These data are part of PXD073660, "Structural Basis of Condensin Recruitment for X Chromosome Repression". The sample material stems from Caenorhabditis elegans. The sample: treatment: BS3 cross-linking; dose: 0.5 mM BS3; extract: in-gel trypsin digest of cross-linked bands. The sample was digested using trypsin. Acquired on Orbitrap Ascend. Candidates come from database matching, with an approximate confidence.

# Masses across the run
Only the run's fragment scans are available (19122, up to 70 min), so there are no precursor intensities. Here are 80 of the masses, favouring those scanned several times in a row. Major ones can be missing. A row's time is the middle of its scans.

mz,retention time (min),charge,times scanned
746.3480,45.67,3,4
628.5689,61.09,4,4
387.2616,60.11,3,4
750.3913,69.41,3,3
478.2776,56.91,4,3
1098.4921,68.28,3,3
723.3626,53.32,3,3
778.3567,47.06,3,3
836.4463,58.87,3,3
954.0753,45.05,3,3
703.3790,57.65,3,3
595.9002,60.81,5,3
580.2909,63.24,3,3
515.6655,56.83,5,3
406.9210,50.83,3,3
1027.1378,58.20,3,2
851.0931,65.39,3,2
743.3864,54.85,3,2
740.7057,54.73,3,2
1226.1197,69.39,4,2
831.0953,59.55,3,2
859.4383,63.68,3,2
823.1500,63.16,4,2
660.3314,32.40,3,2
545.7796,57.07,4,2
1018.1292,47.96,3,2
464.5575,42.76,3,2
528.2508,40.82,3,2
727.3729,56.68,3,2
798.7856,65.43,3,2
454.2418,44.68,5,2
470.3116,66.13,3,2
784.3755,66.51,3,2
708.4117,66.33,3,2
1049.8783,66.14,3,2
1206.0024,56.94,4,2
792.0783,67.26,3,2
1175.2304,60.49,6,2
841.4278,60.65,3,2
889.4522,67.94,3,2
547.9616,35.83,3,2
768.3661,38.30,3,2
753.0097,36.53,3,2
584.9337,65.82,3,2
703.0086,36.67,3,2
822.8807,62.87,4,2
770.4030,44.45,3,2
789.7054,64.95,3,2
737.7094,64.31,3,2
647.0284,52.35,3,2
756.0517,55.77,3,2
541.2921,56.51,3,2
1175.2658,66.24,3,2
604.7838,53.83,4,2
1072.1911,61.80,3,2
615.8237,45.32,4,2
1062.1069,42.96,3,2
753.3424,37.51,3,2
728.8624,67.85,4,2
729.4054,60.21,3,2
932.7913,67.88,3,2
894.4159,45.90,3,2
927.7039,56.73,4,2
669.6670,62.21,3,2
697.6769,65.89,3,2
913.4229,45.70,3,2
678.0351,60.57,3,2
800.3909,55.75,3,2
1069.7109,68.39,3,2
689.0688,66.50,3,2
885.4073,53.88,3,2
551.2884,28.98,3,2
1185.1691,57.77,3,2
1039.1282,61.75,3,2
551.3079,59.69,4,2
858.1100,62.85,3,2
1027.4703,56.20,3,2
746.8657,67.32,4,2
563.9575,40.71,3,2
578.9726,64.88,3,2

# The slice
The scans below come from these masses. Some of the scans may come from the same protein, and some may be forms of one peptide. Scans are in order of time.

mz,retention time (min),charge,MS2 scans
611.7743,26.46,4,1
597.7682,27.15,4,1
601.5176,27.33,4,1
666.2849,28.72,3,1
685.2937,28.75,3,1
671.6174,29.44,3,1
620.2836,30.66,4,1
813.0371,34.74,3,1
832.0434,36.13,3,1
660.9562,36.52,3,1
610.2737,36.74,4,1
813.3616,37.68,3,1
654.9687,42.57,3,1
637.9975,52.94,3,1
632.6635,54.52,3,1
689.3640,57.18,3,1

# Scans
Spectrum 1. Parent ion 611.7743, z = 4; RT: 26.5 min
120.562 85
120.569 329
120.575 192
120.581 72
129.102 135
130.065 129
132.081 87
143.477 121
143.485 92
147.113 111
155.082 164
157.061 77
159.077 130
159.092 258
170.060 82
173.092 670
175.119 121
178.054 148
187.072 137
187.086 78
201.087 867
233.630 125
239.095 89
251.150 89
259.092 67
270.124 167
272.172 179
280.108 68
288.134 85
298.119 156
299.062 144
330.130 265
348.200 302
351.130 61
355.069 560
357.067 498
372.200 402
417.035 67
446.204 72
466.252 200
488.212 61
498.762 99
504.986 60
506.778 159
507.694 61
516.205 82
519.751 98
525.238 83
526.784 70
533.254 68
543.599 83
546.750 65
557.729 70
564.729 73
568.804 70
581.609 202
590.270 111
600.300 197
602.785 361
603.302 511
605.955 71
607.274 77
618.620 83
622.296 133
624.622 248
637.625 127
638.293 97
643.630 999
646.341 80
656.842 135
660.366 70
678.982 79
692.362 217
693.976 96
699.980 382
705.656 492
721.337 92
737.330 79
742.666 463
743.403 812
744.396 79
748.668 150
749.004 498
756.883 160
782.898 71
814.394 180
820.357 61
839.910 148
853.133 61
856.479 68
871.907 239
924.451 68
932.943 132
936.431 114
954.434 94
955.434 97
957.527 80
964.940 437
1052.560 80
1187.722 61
Best candidate: AEEWGEDDEAIM[+15.9949]KNDTKH[+57.0215]PR
Reliability: 90%
Peaks accounted for: y16(3+) 643.630 | b2 201.087 | a2 173.092 | y17(3+) 705.656 | y16(2+) 964.940 | y5(2+) 348.200 | b3 330.130 | immonium W 159.092 | y15(3+) 624.622 | y14(2+) 871.907 | y11(2+) 692.362 | y14(3+) 581.609 | y3 466.252 | y9(2+) 600.300 | y13(2+) 814.394 | y2 272.172 | y12(2+) 756.883 | y18(3+) 748.668 | y14-CH4SO(2+) 839.910 | y10(2+) 656.842 | y16-CH4SO(2+) 932.943 | y3(2+) 233.630 | y1 175.119 | y15(2+) 936.431 | b4 516.205 | y8 1052.560 | precursor-H2O(4+) 607.274 | y8(2+) 526.784 | y11-CH4SO(2+) 660.366 | a4 488.212

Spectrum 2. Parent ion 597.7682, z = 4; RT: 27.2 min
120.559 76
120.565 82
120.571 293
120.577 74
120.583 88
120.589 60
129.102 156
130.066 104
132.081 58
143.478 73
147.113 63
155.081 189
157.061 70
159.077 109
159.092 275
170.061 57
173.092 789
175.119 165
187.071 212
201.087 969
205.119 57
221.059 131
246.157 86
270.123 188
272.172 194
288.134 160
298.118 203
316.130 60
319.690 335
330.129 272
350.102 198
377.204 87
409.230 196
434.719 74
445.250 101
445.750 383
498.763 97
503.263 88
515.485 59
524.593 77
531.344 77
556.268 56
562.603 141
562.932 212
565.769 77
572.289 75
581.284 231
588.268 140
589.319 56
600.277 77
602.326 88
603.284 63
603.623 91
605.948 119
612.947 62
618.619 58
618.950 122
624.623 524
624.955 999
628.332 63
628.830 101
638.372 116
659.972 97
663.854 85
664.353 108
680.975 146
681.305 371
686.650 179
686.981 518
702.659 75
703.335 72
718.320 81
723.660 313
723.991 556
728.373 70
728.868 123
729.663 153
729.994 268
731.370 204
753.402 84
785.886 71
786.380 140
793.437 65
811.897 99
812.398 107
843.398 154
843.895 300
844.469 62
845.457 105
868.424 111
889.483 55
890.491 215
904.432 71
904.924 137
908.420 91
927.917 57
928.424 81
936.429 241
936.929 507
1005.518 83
Relative to scan 1, the neutral mass is about 56.02 Da lighter. Shared peaks include that scan's b2, b3, y1 and y2. Moved by the same mass, divided by the ion's charge: scan 1's y8(2+) to 498.763, y9(2+) to 572.289, y10(2+) to 628.830, y11(2+) to 664.353, y12(2+) to 728.868.
Best candidate: AEEWGEDDEAIM[+15.9949]KN[+0.9840]DTKHPR
Reliability: 99%
Peaks accounted for: y16(3+) 624.955 | b2 201.087 | a2 173.092 | y17(3+) 686.981 | y16(2+) 936.929 | y5(2+) 319.690 | y14(2+) 843.895 | immonium W 159.092 | b3 330.129 | y18(3+) 729.994 | internal-GE 187.071 | y14(3+) 562.932 | internal-EW-H2O 298.118 | y3 409.230 | y2 272.172 | y1 175.119 | internal-EW-CO 288.134 | y13(2+) 786.380 | y16-CH4SO(2+) 904.924 | y12(2+) 728.868 | y15(3+) 605.948 | y5 638.372 | y7 868.424 | internal-GE-CO 159.077 | y11(2+) 664.353 | y14-CH4SO(2+) M+1 812.398 | y10(2+) 628.830 | y14-CH4SO(2+) 811.897 | y8(2+) 498.763 | y15(2+) 908.420 | y6(2+) 377.204 | y6 753.402 | y16-NH3(2+) 928.424 | y13(3+) 524.593 | y9(2+) 572.289 | y7(2+) 434.719 | internal-EW 316.130 | y17(4+) 515.485 | y16-H2O(2+) 927.917 | y3(2+) 205.119

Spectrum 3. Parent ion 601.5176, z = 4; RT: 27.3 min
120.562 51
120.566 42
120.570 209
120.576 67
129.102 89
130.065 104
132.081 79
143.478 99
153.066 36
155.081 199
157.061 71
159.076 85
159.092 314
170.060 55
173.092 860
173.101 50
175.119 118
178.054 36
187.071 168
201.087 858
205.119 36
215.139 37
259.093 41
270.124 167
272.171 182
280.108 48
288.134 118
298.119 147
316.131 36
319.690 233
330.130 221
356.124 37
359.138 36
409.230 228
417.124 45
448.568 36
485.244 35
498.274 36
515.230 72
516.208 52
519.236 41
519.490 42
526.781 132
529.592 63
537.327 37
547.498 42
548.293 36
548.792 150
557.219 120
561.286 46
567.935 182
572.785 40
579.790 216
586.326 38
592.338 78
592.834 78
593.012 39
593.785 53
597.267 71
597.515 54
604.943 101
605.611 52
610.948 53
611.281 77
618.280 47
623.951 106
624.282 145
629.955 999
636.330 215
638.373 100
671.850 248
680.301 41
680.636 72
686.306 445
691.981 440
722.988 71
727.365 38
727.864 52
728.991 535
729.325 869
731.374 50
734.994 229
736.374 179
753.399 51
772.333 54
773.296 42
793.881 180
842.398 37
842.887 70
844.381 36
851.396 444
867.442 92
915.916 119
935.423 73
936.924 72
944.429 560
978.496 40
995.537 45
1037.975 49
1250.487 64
Against scan 1, this peptide measures about 41.03 Da lighter. Shared peaks include scan 1's b2, b3, b4, y1 and y2. Moved by the same mass, divided by the ion's charge: scan 1's y9(2+) to 579.790, y10(2+) to 636.330, y11(2+) to 671.850, y12(2+) to 736.374, y13(2+) to 793.881.
Best candidate: AEEWGEDDEAIM[+31.9898]KNDTKHPR
Reliability: 90%
Peaks accounted for: y16(3+) 629.955 | a2 173.092 | b2 201.087 | y16(2+) 944.429 | y14(2+) 851.396 | y17(3+) 691.981 | immonium W 159.092 | y11(2+) 671.850 | y5(2+) 319.690 | y18(3+) 734.994 | y3 409.230 | b3 330.130 | y9(2+) 579.790 | y10(2+) 636.330 | y2 272.171 | y14(3+) 567.935 | y13(2+) 793.881 | y12(2+) 736.374 | internal-GE 187.071 | internal-EW-H2O 298.119 | y15(2+) 915.916 | internal-EW-CO 288.134 | y1 175.119 | y5 638.373 | y7 867.442 | internal-GE-CO 159.076 | y15(3+) M+1 611.281 | y16-H2O(2+) 935.423 | precursor-NH3(4+) 597.267 | y14-NH3(2+) 842.887 | y13(3+) 529.592 | precursor-NH3(4+) M+1 597.515 | y15(3+) 610.948 | b4 516.208 | y12-H2O(2+) M+1 727.864 | y6 753.399 | y8 995.537 | internal-GEDD 417.124 | y17(4+) M+1 519.490 | y17(4+) 519.236 | internal-EE 259.093 | y12-H2O(2+) 727.365 | y4 537.327 | y14-H2O(2+) 842.398 | y8(2+) 498.274 | internal-EW 316.131 | y3(2+) 205.119

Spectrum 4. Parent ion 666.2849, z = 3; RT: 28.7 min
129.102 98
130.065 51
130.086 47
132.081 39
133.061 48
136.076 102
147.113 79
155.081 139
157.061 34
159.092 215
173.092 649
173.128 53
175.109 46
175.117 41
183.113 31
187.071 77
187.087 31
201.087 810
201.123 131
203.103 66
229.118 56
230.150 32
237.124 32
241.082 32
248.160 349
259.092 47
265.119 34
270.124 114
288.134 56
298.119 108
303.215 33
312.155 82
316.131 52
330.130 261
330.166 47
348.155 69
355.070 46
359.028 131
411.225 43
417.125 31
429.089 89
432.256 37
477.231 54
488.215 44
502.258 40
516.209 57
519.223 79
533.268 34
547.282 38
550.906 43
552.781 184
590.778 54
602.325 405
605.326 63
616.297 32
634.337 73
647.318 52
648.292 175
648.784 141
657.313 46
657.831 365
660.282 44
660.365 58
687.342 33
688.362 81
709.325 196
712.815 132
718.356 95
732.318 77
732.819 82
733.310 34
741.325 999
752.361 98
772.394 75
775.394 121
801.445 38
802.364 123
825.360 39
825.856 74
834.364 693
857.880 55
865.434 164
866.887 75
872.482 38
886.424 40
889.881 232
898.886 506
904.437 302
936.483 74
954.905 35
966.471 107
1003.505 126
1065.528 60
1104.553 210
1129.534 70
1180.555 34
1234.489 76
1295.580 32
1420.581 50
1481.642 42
Compared with scan 1, the neutral mass is about 447.24 Da lighter. The peaks in common include that scan's b2, b3 and b4. Moved by the same mass, divided by the ion's charge: that scan's y8 to 605.326 (y5 here), y12(2+) to 533.268 (y9(2+) here), y13(2+) to 590.778 (y10(2+) here), y14(2+) to 648.292 (y11(2+) here), y15(2+) to 712.815 (y12(2+) here).
Best candidate: AEEWGEDDEAIM[+15.9949]KNDTK
Reliability: 99%
Peaks accounted for: y13(2+) 741.325 | b2 201.087 | y14(2+) 834.364 | a2 173.092 | y15(2+) 898.886 | y2 248.160 | b3 330.130 | y15-H2O(2+) 889.881 | immonium W 159.092 | y13-CH4SO(2+) 709.325 | y11(2+) 648.292 | y12(2+) 712.815 | y14-CH4SO(2+) 802.364 | internal-EW-H2O 298.119 | y6 752.361 | y1-H2O 129.102 | y13-H2O(2+) M+1 732.819 | y6-CH4SO 688.362 | y1 147.113 | y13-H2O(2+) 732.318 | internal-GE 187.071 | y15-CH4SO(2+) 866.887 | y8 936.483 | y14-NH3(2+) 825.856 | y5 605.326 | y9 1065.528 | b4 516.209 | internal-EW-CO 288.134 | y10(2+) 590.778 | y4 477.231 | internal-EW 316.131 | internal-EE 259.092 | y1-NH3 130.086 | a4 488.215 | precursor-H2O(3+) 660.282 | y13 1481.642 | y14-H2O(2+) 825.360 | y8-CH4SO 872.482 | y7-CH4SO 801.445 | y9(2+) 533.268 | y10 1180.555 | internal-EE-H2O 241.082 | y11-CH4SO(2+) 616.297 | y11 1295.580 | y2-H2O 230.150 | internal-GEDD 417.125

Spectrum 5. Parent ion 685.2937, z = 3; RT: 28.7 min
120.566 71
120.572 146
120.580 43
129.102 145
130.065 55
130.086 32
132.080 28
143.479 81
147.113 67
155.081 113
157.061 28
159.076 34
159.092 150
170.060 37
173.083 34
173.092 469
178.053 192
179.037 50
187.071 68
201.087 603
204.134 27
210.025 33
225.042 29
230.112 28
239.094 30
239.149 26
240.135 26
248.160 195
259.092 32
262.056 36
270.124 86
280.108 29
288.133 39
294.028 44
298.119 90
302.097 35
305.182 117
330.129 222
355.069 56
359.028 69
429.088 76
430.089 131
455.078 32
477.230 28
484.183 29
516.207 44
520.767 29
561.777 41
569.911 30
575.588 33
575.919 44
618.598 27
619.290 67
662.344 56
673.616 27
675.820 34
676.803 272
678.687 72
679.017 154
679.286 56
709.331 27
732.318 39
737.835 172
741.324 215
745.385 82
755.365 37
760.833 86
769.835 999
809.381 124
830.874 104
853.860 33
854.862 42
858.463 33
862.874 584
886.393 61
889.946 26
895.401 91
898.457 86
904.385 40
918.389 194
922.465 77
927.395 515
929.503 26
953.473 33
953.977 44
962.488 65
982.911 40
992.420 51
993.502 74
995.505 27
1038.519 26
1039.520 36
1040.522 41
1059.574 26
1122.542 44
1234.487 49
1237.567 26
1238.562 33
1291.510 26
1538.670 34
Against scan 4, the neutral mass is about 57.03 Da heavier. Shared peaks include scan 4's b2, b3, b4, y1, y2 and y4. Moved by the same mass, divided by the ion's charge: scan 4's y5 to 662.344, y6 to 809.381, y8 to 993.502, y9 to 1122.542, y9(2+) to 561.777.
Best candidate: AEEWGEDDEAIM[+15.9949]K[+57.0215]NDTK
Reliability: 85%
Peaks accounted for: y13(2+) 769.835 | b2 201.087 | y14(2+) 862.874 | y15(2+) 927.395 | a2 173.092 | y11(2+) 676.803 | b3 330.129 | y12(2+) 741.324 | y2 248.160 | y15-H2O(2+) 918.389 | y13-CH4SO(2+) 737.835 | immonium W 159.092 | y1-H2O 129.102 | y6 809.381 | y14-CH4SO(2+) 830.874 | y15-CH4SO(2+) 895.401 | y13-H2O(2+) 760.833 | y6-CH4SO 745.385 | y7 922.465 | y8 993.502 | internal-GE 187.071 | y10(2+) 619.290 | y1 147.113 | y5 662.344 | precursor-H2O(3+) 679.286 | b4 516.207 | y14(3+) M+1 575.919 | y9 1122.542 | y9(2+) 561.777 | y16-H2O(2+) 982.911 | y12-H2O(2+) 732.318 | internal-GED 302.097 | internal-GE-CO 159.076 | y13 1538.670 | y14(3+) 575.588 | y10 M+1 1238.562 | y7-CH4SO 858.463 | internal-EE 259.092 | y1-NH3 130.086 | y4-H2O(2+) 230.112 | y4 477.230 | y15(3+) 618.598 | y10 1237.567 | y8-CH4SO 929.503

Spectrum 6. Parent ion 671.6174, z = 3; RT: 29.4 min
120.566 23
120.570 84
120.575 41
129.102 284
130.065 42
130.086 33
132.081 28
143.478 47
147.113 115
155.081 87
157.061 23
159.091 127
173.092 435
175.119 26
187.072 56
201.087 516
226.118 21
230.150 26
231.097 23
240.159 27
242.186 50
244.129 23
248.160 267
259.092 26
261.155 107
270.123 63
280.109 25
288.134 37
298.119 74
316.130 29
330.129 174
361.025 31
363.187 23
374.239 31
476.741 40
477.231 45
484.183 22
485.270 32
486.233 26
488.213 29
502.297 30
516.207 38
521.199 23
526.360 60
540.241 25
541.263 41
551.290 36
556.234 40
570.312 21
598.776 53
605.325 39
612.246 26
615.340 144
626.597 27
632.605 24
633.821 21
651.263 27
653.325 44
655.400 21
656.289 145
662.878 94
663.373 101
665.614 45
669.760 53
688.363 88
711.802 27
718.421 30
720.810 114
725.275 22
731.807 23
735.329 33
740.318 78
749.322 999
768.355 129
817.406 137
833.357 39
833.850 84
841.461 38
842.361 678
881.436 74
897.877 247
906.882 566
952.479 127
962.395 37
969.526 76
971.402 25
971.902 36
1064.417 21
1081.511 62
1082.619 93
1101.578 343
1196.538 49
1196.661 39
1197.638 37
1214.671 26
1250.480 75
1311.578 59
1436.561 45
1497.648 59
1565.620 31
Relative to scan 3, the neutral mass is about 390.21 Da lighter. The peaks in common include that scan's b2, b3 and b4. Shifted by that mass: that scan's y4 to 147.113 (y1 here), y5 to 248.160 (y2 here), y6 to 363.187 (y3 here), y7 to 477.231 (y4 here), y8 to 605.325 (y5 here).
Best candidate: AEEWGEDDEAIM[+31.9898]KNDTK
Reliability: 90%
Peaks accounted for: y13(2+) 749.322 | y14(2+) 842.361 | y15(2+) 906.882 | b2 201.087 | a2 173.092 | y1-H2O 129.102 | y2 248.160 | y15-H2O(2+) 897.877 | b3 330.129 | y11(2+) 656.289 | y6 768.355 | immonium W 159.091 | y8 952.479 | y1 147.113 | y12(2+) 720.810 | y14-NH3(2+) 833.850 | y13-H2O(2+) 740.318 | y7 881.436 | internal-EW-H2O 298.119 | y9 1081.511 | y13 1497.648 | y11 1311.578 | internal-GE 187.072 | y10(2+) 598.776 | y10 1196.538 | y4 477.231 | precursor-H2O(3+) 665.614 | y9(2+) 541.263 | y8(2+) 476.741 | y14-H2O(2+) 833.357 | y5 605.325 | b4 516.207 | internal-EW-CO 288.134 | y16-H2O(2+) 962.395 | y16(2+) M+1 971.902 | y1-NH3 130.086 | internal-EW 316.130 | a4 488.213 | y12-H2O(2+) 711.802 | internal-EE 259.092 | y2-H2O 230.150 | y16(2+) 971.402 | y3 363.187 | internal-EE-CO 231.097 | internal-M[+31.9898]KND 521.199

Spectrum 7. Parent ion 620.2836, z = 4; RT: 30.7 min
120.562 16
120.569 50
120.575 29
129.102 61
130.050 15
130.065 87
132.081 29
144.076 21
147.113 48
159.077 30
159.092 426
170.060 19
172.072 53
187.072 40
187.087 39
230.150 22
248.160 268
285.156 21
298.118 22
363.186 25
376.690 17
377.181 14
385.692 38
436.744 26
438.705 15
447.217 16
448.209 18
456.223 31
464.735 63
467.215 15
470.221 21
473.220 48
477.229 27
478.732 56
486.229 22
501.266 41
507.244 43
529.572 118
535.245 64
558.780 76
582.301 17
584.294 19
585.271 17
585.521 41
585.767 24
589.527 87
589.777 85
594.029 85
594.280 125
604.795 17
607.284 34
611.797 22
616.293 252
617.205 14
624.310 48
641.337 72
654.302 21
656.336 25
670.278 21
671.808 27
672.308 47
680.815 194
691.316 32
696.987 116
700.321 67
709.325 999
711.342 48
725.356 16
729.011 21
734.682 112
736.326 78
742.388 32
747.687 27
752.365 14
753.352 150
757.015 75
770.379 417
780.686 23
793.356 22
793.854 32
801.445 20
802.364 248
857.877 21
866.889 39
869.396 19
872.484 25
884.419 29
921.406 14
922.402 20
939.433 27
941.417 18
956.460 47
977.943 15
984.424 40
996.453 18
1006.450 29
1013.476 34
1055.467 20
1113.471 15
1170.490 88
Best candidate: not identified

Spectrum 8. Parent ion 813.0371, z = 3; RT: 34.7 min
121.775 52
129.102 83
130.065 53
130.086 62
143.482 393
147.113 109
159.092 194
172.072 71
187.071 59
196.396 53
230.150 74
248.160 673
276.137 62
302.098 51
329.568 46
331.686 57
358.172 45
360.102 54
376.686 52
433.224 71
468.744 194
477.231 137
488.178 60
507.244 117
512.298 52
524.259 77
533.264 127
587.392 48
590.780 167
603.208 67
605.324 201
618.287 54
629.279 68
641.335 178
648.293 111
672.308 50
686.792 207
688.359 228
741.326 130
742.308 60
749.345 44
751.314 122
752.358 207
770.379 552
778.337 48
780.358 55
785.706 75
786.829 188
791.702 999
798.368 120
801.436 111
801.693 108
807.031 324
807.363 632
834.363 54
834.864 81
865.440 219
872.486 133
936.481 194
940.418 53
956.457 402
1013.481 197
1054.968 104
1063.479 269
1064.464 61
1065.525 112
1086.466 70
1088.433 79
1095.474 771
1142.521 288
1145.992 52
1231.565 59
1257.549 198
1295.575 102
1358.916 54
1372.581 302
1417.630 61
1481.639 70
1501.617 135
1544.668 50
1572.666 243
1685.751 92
Compared with scan 5, the neutral mass is about 383.23 Da heavier. Shared peaks include that scan's y1, y2 and y4.
Best candidate: NGIRAEEWGEDDEAIM[+15.9949]KNDTK
Reliability: 98%
Peaks accounted for: precursor-CH4SO(3+) 791.702 | b19(2+) 1095.474 | y2 248.160 | precursor-NH3(3+) 807.363 | b7 770.379 | b8 956.457 | precursor-H2O(3+) 807.031 | b12 1372.581 | b10 1142.521 | b14 1572.666 | y6-CH4SO 688.359 | y7 865.440 | b12(2+) 686.792 | y6 752.358 | y5 605.324 | b11 1257.549 | b9 1013.481 | y8(2+) 468.744 | immonium W 159.092 | y8 936.481 | b14(2+) 786.829 | b6 641.335 | y10(2+) 590.780 | y4 477.231 | b13 1501.617 | y8-CH4SO 872.486 | y13(2+) 741.326 | y9(2+) 533.264 | b13(2+) 751.314 | b9(2+) 507.244 | y9 1065.525 | y11(2+) 648.293 | y1 147.113 | y11 1295.575 | b15 1685.751 | y1-H2O 129.102 | b15-NH3(2+) 834.864 | y9-H2O(2+) 524.259 | y2-H2O 230.150 | y7(2+) 433.224 | b2 172.072 | y13 1481.639 | b19-H2O(2+) 1086.466 | b11(2+) 629.279 | y1-NH3 130.086 | internal-M[+15.9949]K 276.137 | internal-WGED 488.178 | b13-H2O(2+) 742.308 | internal-GE 187.071 | y14(2+) 834.363 | internal-EDD 360.102 | b5 512.298 | y6(2+) 376.686 | b20(2+) 1145.992 | internal-GED 302.098 | a14 1544.668 | internal-KND 358.172

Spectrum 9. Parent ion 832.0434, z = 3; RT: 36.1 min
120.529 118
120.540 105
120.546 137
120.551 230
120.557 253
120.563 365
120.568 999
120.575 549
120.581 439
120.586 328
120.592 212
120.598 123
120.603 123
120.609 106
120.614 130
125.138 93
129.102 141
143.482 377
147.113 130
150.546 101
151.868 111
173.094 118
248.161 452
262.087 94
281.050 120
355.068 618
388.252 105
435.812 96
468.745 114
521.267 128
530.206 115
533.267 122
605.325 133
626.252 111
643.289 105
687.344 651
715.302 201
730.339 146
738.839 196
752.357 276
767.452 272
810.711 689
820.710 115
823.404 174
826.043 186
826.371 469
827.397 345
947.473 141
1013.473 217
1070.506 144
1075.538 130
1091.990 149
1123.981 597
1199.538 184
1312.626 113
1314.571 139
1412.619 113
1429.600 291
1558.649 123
Best candidate: NGIRAE[+57.0215]EWGEDDEAIM[+15.9949]KNDTK
Reliability: 30%
Not ruled out: NGIRAEE[+57.0215]WGEDDEAIM[+15.9949]KNDTK (30%)
The site of the modification is ambiguous.
Peaks accounted for, assuming the first: precursor-CH4SO(3+) 810.711 | b19(2+) 1123.981 | precursor-NH3(3+) 826.371 | y2 248.161 | b7 827.397 | b12 1429.600 | y6 752.357 | b8 1013.473 | b12(2+) 715.302 | precursor-H2O(3+) 826.043 | b10 1199.538 | b9 1070.506 | y1-H2O 129.102 | b11 1314.571 | y5 605.325 | y1 147.113 | b13 1558.649 | y9(2+) 533.267 | y3-H2O(2+) 173.094 | y8(2+) 468.745

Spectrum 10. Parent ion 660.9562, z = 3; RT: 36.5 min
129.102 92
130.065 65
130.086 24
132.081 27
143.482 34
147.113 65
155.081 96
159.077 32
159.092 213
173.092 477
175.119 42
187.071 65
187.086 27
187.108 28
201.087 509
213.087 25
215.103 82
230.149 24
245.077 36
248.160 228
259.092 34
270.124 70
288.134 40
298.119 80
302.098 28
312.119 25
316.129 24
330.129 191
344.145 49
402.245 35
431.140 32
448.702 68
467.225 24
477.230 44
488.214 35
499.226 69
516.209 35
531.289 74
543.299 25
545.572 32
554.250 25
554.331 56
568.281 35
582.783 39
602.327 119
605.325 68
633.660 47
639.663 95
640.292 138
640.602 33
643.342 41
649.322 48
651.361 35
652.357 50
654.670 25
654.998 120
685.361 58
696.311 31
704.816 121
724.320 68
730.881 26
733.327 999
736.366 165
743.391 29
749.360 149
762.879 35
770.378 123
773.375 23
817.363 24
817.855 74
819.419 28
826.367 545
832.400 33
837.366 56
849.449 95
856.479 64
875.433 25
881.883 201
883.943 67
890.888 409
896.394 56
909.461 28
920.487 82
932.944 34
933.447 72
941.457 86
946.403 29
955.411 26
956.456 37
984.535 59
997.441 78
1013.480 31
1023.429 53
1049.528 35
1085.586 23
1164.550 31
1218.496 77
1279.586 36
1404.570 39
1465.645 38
Against scan 4, this peptide measures about 15.99 Da lighter. The peaks in common include scan 4's b2, b3, b4, y1, y2, y4 and y5. Moved by the same mass, divided by the ion's charge: that scan's y6 to 736.366, y8 to 920.487, y9 to 1049.528, y10 to 1164.550, y10(2+) to 582.783.
Best candidate: AEEWGEDDEAIMKNDTK
Reliability: 99%
Peaks accounted for: y13(2+) 733.327 | y14(2+) 826.367 | b2 201.087 | a2 173.092 | y15(2+) 890.888 | y2 248.160 | immonium W 159.092 | y15-H2O(2+) 881.883 | b3 330.129 | y6 736.366 | y11(2+) 640.292 | y12(2+) 704.816 | y7 849.449 | y1-H2O 129.102 | y8 920.487 | internal-EW-H2O 298.119 | y14-NH3(2+) 817.855 | y5 605.325 | y13-H2O(2+) 724.320 | internal-GE 187.071 | y1 147.113 | y4 477.230 | internal-EW-CO 288.134 | y10(2+) 582.783 | y13 1465.645 | y11 1279.586 | internal-ED 245.077 | b4 516.209 | y9 1049.528 | a4 488.214 | internal-EE 259.092 | internal-DDEA 431.140 | internal-GE-CO 159.077 | y10 1164.550 | y16-H2O(2+) 946.403 | internal-GED 302.098 | y16(2+) 955.411 | b3-H2O 312.119 | internal-EW 316.129 | y1-NH3 130.086 | y2-H2O 230.149 | y14-H2O(2+) 817.363
Probably mixed in: VDELKGTLQTM[+15.9949]M[+15.9949]AENIR (3+), giving y1 175.119 | b2 215.103 | b3 344.145 | y3 402.245 | y4 531.289 | y5 602.327 | b7 743.391 | y6 749.360 | b8 856.479 | y7 896.394 | b9 984.535 | y8 997.441 | b10 1085.586

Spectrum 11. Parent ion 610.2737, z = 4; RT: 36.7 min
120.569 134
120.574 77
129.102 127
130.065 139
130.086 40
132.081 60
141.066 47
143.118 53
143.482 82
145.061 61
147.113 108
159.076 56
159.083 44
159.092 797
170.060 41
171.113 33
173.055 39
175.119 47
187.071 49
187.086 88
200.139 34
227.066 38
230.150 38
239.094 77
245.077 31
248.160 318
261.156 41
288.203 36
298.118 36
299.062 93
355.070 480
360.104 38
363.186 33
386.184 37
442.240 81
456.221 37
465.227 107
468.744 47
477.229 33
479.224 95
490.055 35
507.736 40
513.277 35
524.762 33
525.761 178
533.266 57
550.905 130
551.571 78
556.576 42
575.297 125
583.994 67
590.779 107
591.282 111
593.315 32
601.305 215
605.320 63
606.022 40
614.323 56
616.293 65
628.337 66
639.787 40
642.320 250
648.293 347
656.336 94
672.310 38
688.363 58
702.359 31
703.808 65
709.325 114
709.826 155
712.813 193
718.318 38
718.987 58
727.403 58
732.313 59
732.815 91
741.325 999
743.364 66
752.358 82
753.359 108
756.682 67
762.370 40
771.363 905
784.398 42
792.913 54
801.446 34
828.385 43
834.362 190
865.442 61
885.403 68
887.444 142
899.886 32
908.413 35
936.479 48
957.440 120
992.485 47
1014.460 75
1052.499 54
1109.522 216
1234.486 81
Compared with scan 8, the neutral mass is about 0.98 Da heavier. Shared peaks include scan 8's y7, y8, y8(2+), y9(2+), y10(2+), y11(2+), y13(2+) and y14(2+). Shifted by that mass: scan 8's b5 to 513.277, b6 to 642.320, b7 to 771.363, b8 to 957.440, b9 to 1014.460.
Best candidate: N[+0.9840]GIRAEEWGEDDEAIM[+15.9949]KNDTK
Reliability: 98%
Peaks accounted for: y13(2+) 741.325 | b7 771.363 | immonium W 159.092 | y11(2+) 648.293 | y2 248.160 | b6 642.320 | y12(2+) 712.813 | y14(2+) 834.362 | y13-CH4SO(2+) M+1 709.826 | y1-H2O 129.102 | b8 957.440 | y13-CH4SO(2+) 709.325 | y10(2+) M+1 591.282 | y1 147.113 | y10(2+) 590.779 | b8(2+) 479.224 | y13-NH3(2+) 732.815 | y6 752.358 | b4 442.240 | b9 1014.460 | a7 743.364 | y12-H2O(2+) 703.808 | y11-CH4SO(2+) 616.293 | y5 605.320 | y7 865.442 | a2 145.061 | y13-H2O(2+) 732.313 | y6-CH4SO 688.363 | y9(2+) 533.266 | a6 614.323 | internal-GE-CO 159.076 | internal-GI-CO 143.118 | internal-GE 187.071 | y8 936.479 | y8(2+) 468.744 | y14(3+) 556.576 | y1-NH3 130.086 | precursor-NH3(4+) 606.022 | b9(2+) 507.736 | b2 173.055 | internal-ED-H2O 227.066 | internal-EDD 360.104 | y2-H2O 230.150 | y18(3+) 718.318 | b7(2+) 386.184 | b5 513.277 | y7-CH4SO 801.446 | internal-GI 171.113 | y3 363.186 | y4 477.229 | internal-ED 245.077

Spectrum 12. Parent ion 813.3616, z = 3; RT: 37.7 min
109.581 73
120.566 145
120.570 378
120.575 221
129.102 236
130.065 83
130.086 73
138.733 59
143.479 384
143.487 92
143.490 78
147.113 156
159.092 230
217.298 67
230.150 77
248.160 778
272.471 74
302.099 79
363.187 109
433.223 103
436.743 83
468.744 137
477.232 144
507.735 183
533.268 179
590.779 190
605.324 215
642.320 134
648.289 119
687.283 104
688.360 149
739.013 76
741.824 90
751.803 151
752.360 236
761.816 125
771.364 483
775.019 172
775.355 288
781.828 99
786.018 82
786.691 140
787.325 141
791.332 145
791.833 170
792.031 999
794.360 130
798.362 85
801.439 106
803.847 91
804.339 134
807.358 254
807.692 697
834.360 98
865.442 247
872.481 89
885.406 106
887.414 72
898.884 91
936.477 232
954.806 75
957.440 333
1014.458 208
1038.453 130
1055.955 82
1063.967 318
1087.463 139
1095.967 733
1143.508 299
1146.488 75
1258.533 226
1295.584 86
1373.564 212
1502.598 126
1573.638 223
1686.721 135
The same neutral mass as scan 11, in a different charge state. Recurring here: scan 11's y6, y7, y8, y8(2+), y9(2+), y10(2+), y11(2+) and y14(2+).
Best candidate: N[+0.9840]GIRAEEWGEDDEAIM[+15.9949]KNDTK
Reliability: 98%
Peaks accounted for: precursor-CH4SO(3+) 792.031 | y2 248.160 | b19(2+) 1095.967 | precursor-NH3(3+) 807.692 | b7 771.364 | b8 957.440 | b10 1143.508 | y20(3+) M+1 775.355 | precursor-H2O(3+) 807.358 | y7 865.442 | y6 752.360 | y1-H2O 129.102 | y8 936.477 | immonium W 159.092 | b11 1258.533 | b14 1573.638 | y5 605.324 | b12 1373.564 | b9 1014.458 | y10(2+) 590.779 | b9(2+) 507.735 | y9(2+) 533.268 | y20(3+) 775.019 | y1 147.113 | b13(2+) 751.803 | y6-CH4SO 688.360 | y4 477.232 | b14(2+) 787.325 | b19-NH3(2+) 1087.463 | y8(2+) 468.744 | b15 1686.721 | b6 642.320 | b18(2+) 1038.453 | b13 1502.598 | y11(2+) 648.289 | y3 363.187 | b12(2+) 687.283 | y7(2+) 433.223 | y14(2+) 834.360 | y15(2+) 898.884 | y8-CH4SO 872.481 | y11 1295.584 | y8-CH4SO(2+) 436.743 | internal-GED 302.099 | y2-H2O 230.150 | b20(2+) 1146.488 | y1-NH3 130.086

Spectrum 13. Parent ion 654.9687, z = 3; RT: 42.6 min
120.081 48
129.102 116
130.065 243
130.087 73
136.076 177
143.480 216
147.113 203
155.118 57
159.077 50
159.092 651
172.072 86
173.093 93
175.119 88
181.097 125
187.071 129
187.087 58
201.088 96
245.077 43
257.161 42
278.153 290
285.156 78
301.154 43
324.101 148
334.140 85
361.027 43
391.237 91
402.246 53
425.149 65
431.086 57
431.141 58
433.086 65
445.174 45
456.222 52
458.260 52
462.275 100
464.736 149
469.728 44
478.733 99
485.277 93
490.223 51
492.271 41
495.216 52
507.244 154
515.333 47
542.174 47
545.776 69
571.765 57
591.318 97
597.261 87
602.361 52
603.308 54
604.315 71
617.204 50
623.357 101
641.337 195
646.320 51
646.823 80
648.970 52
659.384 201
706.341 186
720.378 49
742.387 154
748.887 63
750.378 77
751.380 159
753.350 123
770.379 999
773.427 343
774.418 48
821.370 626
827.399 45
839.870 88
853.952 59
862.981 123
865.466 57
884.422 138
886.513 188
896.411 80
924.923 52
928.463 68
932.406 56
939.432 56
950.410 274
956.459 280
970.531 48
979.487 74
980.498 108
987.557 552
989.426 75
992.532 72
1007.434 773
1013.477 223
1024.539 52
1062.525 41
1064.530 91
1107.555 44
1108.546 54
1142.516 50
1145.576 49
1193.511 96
Compared with scan 8, the neutral mass is about 474.21 Da lighter. Recurring here: scan 8's b2, b6, b7, b8, b9, b9(2+), b10 and y1. Shifted by that mass: that scan's y6 to 278.153 (y2 here), y7 to 391.237 (y3 here), y8 to 462.275 (y4 here), y9 to 591.318 (y5 here), y11 to 821.370 (y7 here).
Best candidate: NGIRAEEWGEDDEAIMK
Reliability: 99%
Peaks accounted for: b7 770.379 | y9 1007.434 | immonium W 159.092 | y7 821.370 | y2 278.153 | b8 956.459 | y8 950.410 | b9 1013.477 | y1 147.113 | b6 641.337 | y6 706.341 | a7 742.387 | b9(2+) 507.244 | internal-GE 187.071 | b7-NH3 753.350 | y1-H2O 129.102 | y4 462.275 | b8(2+) 478.733 | y5 591.318 | internal-AE 201.088 | y10 1193.511 | internal-AE-CO 173.093 | y3 391.237 | y14(2+) 839.870 | y10(2+) 597.261 | b2 172.072 | y15(2+) 896.411 | b3 285.156 | y9-H2O 989.426 | y1-NH3 130.087 | a8 928.463 | internal-DDEA 431.141 | b10(2+) 571.765 | b8-NH3 939.432 | y8-H2O 932.406 | y9-H2O(2+) 495.216 | precursor-H2O(3+) 648.970 | y16(2+) 924.923 | internal-GE-CO 159.077 | b10 1142.516 | internal-EEW 445.174 | b8-H2O(2+) 469.728 | internal-ED 245.077 | a3 257.161

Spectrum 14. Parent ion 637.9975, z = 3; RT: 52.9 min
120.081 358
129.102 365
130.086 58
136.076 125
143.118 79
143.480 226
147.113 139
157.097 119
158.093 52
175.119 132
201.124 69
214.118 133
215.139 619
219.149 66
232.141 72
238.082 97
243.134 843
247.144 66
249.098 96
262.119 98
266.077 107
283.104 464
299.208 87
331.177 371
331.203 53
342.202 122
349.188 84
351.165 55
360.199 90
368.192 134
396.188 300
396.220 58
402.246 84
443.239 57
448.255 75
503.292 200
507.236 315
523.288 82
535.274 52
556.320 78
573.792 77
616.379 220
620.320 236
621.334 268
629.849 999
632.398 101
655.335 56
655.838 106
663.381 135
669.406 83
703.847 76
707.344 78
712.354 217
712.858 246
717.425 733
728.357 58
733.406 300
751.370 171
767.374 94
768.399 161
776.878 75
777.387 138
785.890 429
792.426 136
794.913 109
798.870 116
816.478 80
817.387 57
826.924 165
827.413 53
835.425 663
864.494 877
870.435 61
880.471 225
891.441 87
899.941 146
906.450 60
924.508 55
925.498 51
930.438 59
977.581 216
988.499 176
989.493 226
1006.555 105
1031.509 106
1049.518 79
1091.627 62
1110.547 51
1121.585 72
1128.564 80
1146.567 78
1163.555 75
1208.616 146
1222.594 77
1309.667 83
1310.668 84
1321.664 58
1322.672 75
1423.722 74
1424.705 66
Best candidate: LEVFNTSDTLESKVW[+15.9949]K
Reliability: 90%
Peaks accounted for: b2 243.134 | y14(2+) 835.425 | a2 215.139 | y13(2+) 785.890 | y2-H2O 331.177 | y1-H2O 129.102 | immonium F 120.081 | y12(2+) M+1 712.858 | y12(2+) 712.354 | y10 1208.616 | y15(2+) 899.941 | y1 147.113 | y13-H2O(2+) M+1 777.387 | y6 792.426 | y5 663.381 | b3 342.202 | y8 1006.555 | y15-NH3(2+) 891.441 | y2 349.188 | y11 M+1 1310.668 | y11 1309.667 | y12-NH3(2+) 703.847 | y3 448.255 | y13-H2O(2+) 776.878 | y9 1121.585 | y1-NH3 130.086 | y11(2+) 655.335

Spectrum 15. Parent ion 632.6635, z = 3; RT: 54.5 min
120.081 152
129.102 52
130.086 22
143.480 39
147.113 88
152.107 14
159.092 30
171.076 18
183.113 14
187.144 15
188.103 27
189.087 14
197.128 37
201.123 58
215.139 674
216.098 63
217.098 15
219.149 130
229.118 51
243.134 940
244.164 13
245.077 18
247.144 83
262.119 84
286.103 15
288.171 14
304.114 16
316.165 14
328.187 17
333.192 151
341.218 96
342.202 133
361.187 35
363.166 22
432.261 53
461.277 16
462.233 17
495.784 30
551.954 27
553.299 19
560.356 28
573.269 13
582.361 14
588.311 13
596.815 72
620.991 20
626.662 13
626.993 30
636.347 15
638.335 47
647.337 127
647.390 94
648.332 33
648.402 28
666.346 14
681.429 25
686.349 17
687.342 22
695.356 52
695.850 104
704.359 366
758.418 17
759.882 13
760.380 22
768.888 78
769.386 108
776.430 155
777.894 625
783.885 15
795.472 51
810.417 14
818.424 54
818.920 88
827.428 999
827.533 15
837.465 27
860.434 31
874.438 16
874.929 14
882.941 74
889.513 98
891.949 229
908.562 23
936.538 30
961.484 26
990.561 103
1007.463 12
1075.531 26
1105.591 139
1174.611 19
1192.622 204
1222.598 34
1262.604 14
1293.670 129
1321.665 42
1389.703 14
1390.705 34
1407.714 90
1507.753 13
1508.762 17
Compared with scan 14, this peptide measures about 16.00 Da lighter. Shared peaks include that scan's b2, b3 and y1. Shifted by that mass: scan 14's y2 to 333.192, y3 to 432.261, y5 to 647.390, y6 to 776.430, y8 to 990.561.
Best candidate: LEVFNTSDTLESKVWK
Reliability: 99%
Peaks accounted for: y14(2+) 827.428 | b2 243.134 | a2 215.139 | y13(2+) 777.894 | b6 704.359 | y15(2+) 891.949 | y10 1192.622 | y6 776.430 | immonium F 120.081 | y2 333.192 | y9 1105.591 | b3 342.202 | internal-VF-CO 219.149 | y11 1293.670 | y11(2+) 647.337 | y13-NH3(2+) 769.386 | y12-NH3(2+) 695.850 | y8 990.561 | y7 889.513 | y5 647.390 | y12 1407.714 | y14-NH3(2+) 818.920 | y1 147.113 | internal-FN 262.119 | internal-VF 247.144 | y13-H2O(2+) 768.888 | y15-H2O(2+) 882.941 | y10(2+) 596.815 | internal-NT 216.098 | internal-EV-CO 201.123 | y14-H2O(2+) 818.424 | y3 432.261 | y12-H2O(2+) 695.356 | y1-H2O 129.102 | internal-EV 229.118 | y11-H2O(2+) 638.335 | internal-VFN 361.187 | y8(2+) 495.784 | precursor-NH3(3+) 626.993 | immonium W 159.092 | y4 560.356 | internal-NT-CO 188.103 | y14(3+) 551.954 | y1-NH3 130.086 | internal-FNT 363.166 | y9(2+) 553.299 | y10-H2O 1174.611 | internal-TS-H2O 171.076 | internal-VFNT 462.233 | b6-H2O 686.349 | y6-H2O 758.418 | internal-TSD 304.114 | internal-TSD-H2O 286.103 | y12-H2O 1389.703 | internal-TS 189.087 | y2-NH3 316.165 | precursor-H2O(3+) 626.662 | b9 1007.463

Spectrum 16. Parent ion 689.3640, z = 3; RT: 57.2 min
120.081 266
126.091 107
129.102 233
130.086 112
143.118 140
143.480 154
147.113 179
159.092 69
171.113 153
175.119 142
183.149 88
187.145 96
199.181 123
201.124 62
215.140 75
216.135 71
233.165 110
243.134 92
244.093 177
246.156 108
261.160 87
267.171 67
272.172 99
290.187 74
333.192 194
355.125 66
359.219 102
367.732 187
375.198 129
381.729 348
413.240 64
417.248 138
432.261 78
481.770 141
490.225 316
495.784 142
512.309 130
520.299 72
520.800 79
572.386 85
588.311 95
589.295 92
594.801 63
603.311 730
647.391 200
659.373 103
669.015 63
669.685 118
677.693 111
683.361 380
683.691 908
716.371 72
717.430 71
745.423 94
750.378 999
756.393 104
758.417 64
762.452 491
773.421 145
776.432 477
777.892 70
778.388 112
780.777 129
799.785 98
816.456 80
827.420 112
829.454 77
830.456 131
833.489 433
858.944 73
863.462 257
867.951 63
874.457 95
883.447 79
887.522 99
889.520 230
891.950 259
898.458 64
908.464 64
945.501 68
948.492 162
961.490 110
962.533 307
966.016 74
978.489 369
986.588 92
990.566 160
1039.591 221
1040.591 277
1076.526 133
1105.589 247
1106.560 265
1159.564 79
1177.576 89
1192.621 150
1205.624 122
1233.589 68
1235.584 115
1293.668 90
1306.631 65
Against scan 15, the neutral mass is about 170.10 Da heavier. The peaks in common include that scan's y8, y8(2+), y9, y10, y11, y13(2+), y14(2+) and y15(2+). Moved by the same mass: scan 15's b2 to 413.240 (b3 here), b3 to 512.309 (b4 here), b9 to 1177.576 (b10 here).
Best candidate: [+42.0106]-KLEVFNTSDTLESKVWK
Reliability: 90%
Peaks accounted for: precursor-NH3(3+) 683.691 | y6 776.432 | precursor-H2O(3+) 683.361 | immonium F 120.081 | y15(2+) 891.950 | y9 1105.589 | y1-H2O 129.102 | y7 889.520 | y5 647.391 | y2 333.192 | y1 147.113 | y16(2+) 948.492 | y8 990.566 | b1 171.113 | y10 1192.621 | b6 773.421 | y8(2+) 495.784 | a1 143.118 | b9 1076.526 | b4 512.309 | y1-NH3 130.086 | y13(2+) M+1 778.388 | y14(2+) 827.420 | b8 961.490 | b6-NH3 756.393 | b5 659.373 | a6 745.423 | b10(2+) 589.295 | y11 1293.668 | b10 1177.576 | b10-H2O 1159.564 | y3 432.261 | b15-NH3(2+) 858.944 | y13(2+) 777.892 | immonium W 159.092 | b2-NH3 267.171 | b3 413.240 | y6-H2O 758.417

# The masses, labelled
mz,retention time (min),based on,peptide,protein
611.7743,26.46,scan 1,AEEWGEDDEAIM[+15.9949]KNDTKH[+57.0215]PR,dpy-26
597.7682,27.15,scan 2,AEEWGEDDEAIM[+15.9949]KN[+0.9840]DTKHPR,dpy-26
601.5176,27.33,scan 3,AEEWGEDDEAIM[+31.9898]KNDTKHPR,dpy-26
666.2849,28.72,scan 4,AEEWGEDDEAIM[+15.9949]KNDTK,dpy-26
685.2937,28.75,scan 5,AEEWGEDDEAIM[+15.9949]K[+57.0215]NDTK,dpy-26
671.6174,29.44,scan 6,AEEWGEDDEAIM[+31.9898]KNDTK,dpy-26
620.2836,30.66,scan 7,unlabelled,-
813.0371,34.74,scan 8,NGIRAEEWGEDDEAIM[+15.9949]KNDTK,dpy-26
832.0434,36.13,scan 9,NGIRAE[+57.0215]EWGEDDEAIM[+15.9949]KNDTK (only a guess),"dpy-26, if the peptide is right"
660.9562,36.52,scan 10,AEEWGEDDEAIMKNDTK,dpy-26
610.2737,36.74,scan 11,N[+0.9840]GIRAEEWGEDDEAIM[+15.9949]KNDTK,dpy-26
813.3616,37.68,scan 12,N[+0.9840]GIRAEEWGEDDEAIM[+15.9949]KNDTK,dpy-26
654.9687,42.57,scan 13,NGIRAEEWGEDDEAIMK,dpy-26
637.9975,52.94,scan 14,LEVFNTSDTLESKVW[+15.9949]K,dpy-26
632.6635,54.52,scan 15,LEVFNTSDTLESKVWK,dpy-26
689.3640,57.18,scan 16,[+42.0106]-KLEVFNTSDTLESKVWK,dpy-26

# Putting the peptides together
- Scans 1, 2, 3, 4, 5, 6, 8, 10, 11, 12, 13, 14, 15 and 16: 6 peptides of Condensin complex subunit dpy-26 (dpy-26, G5EGE9). These scans cover residues 484-524 of its 1263 residues. Scan 9 may belong here too.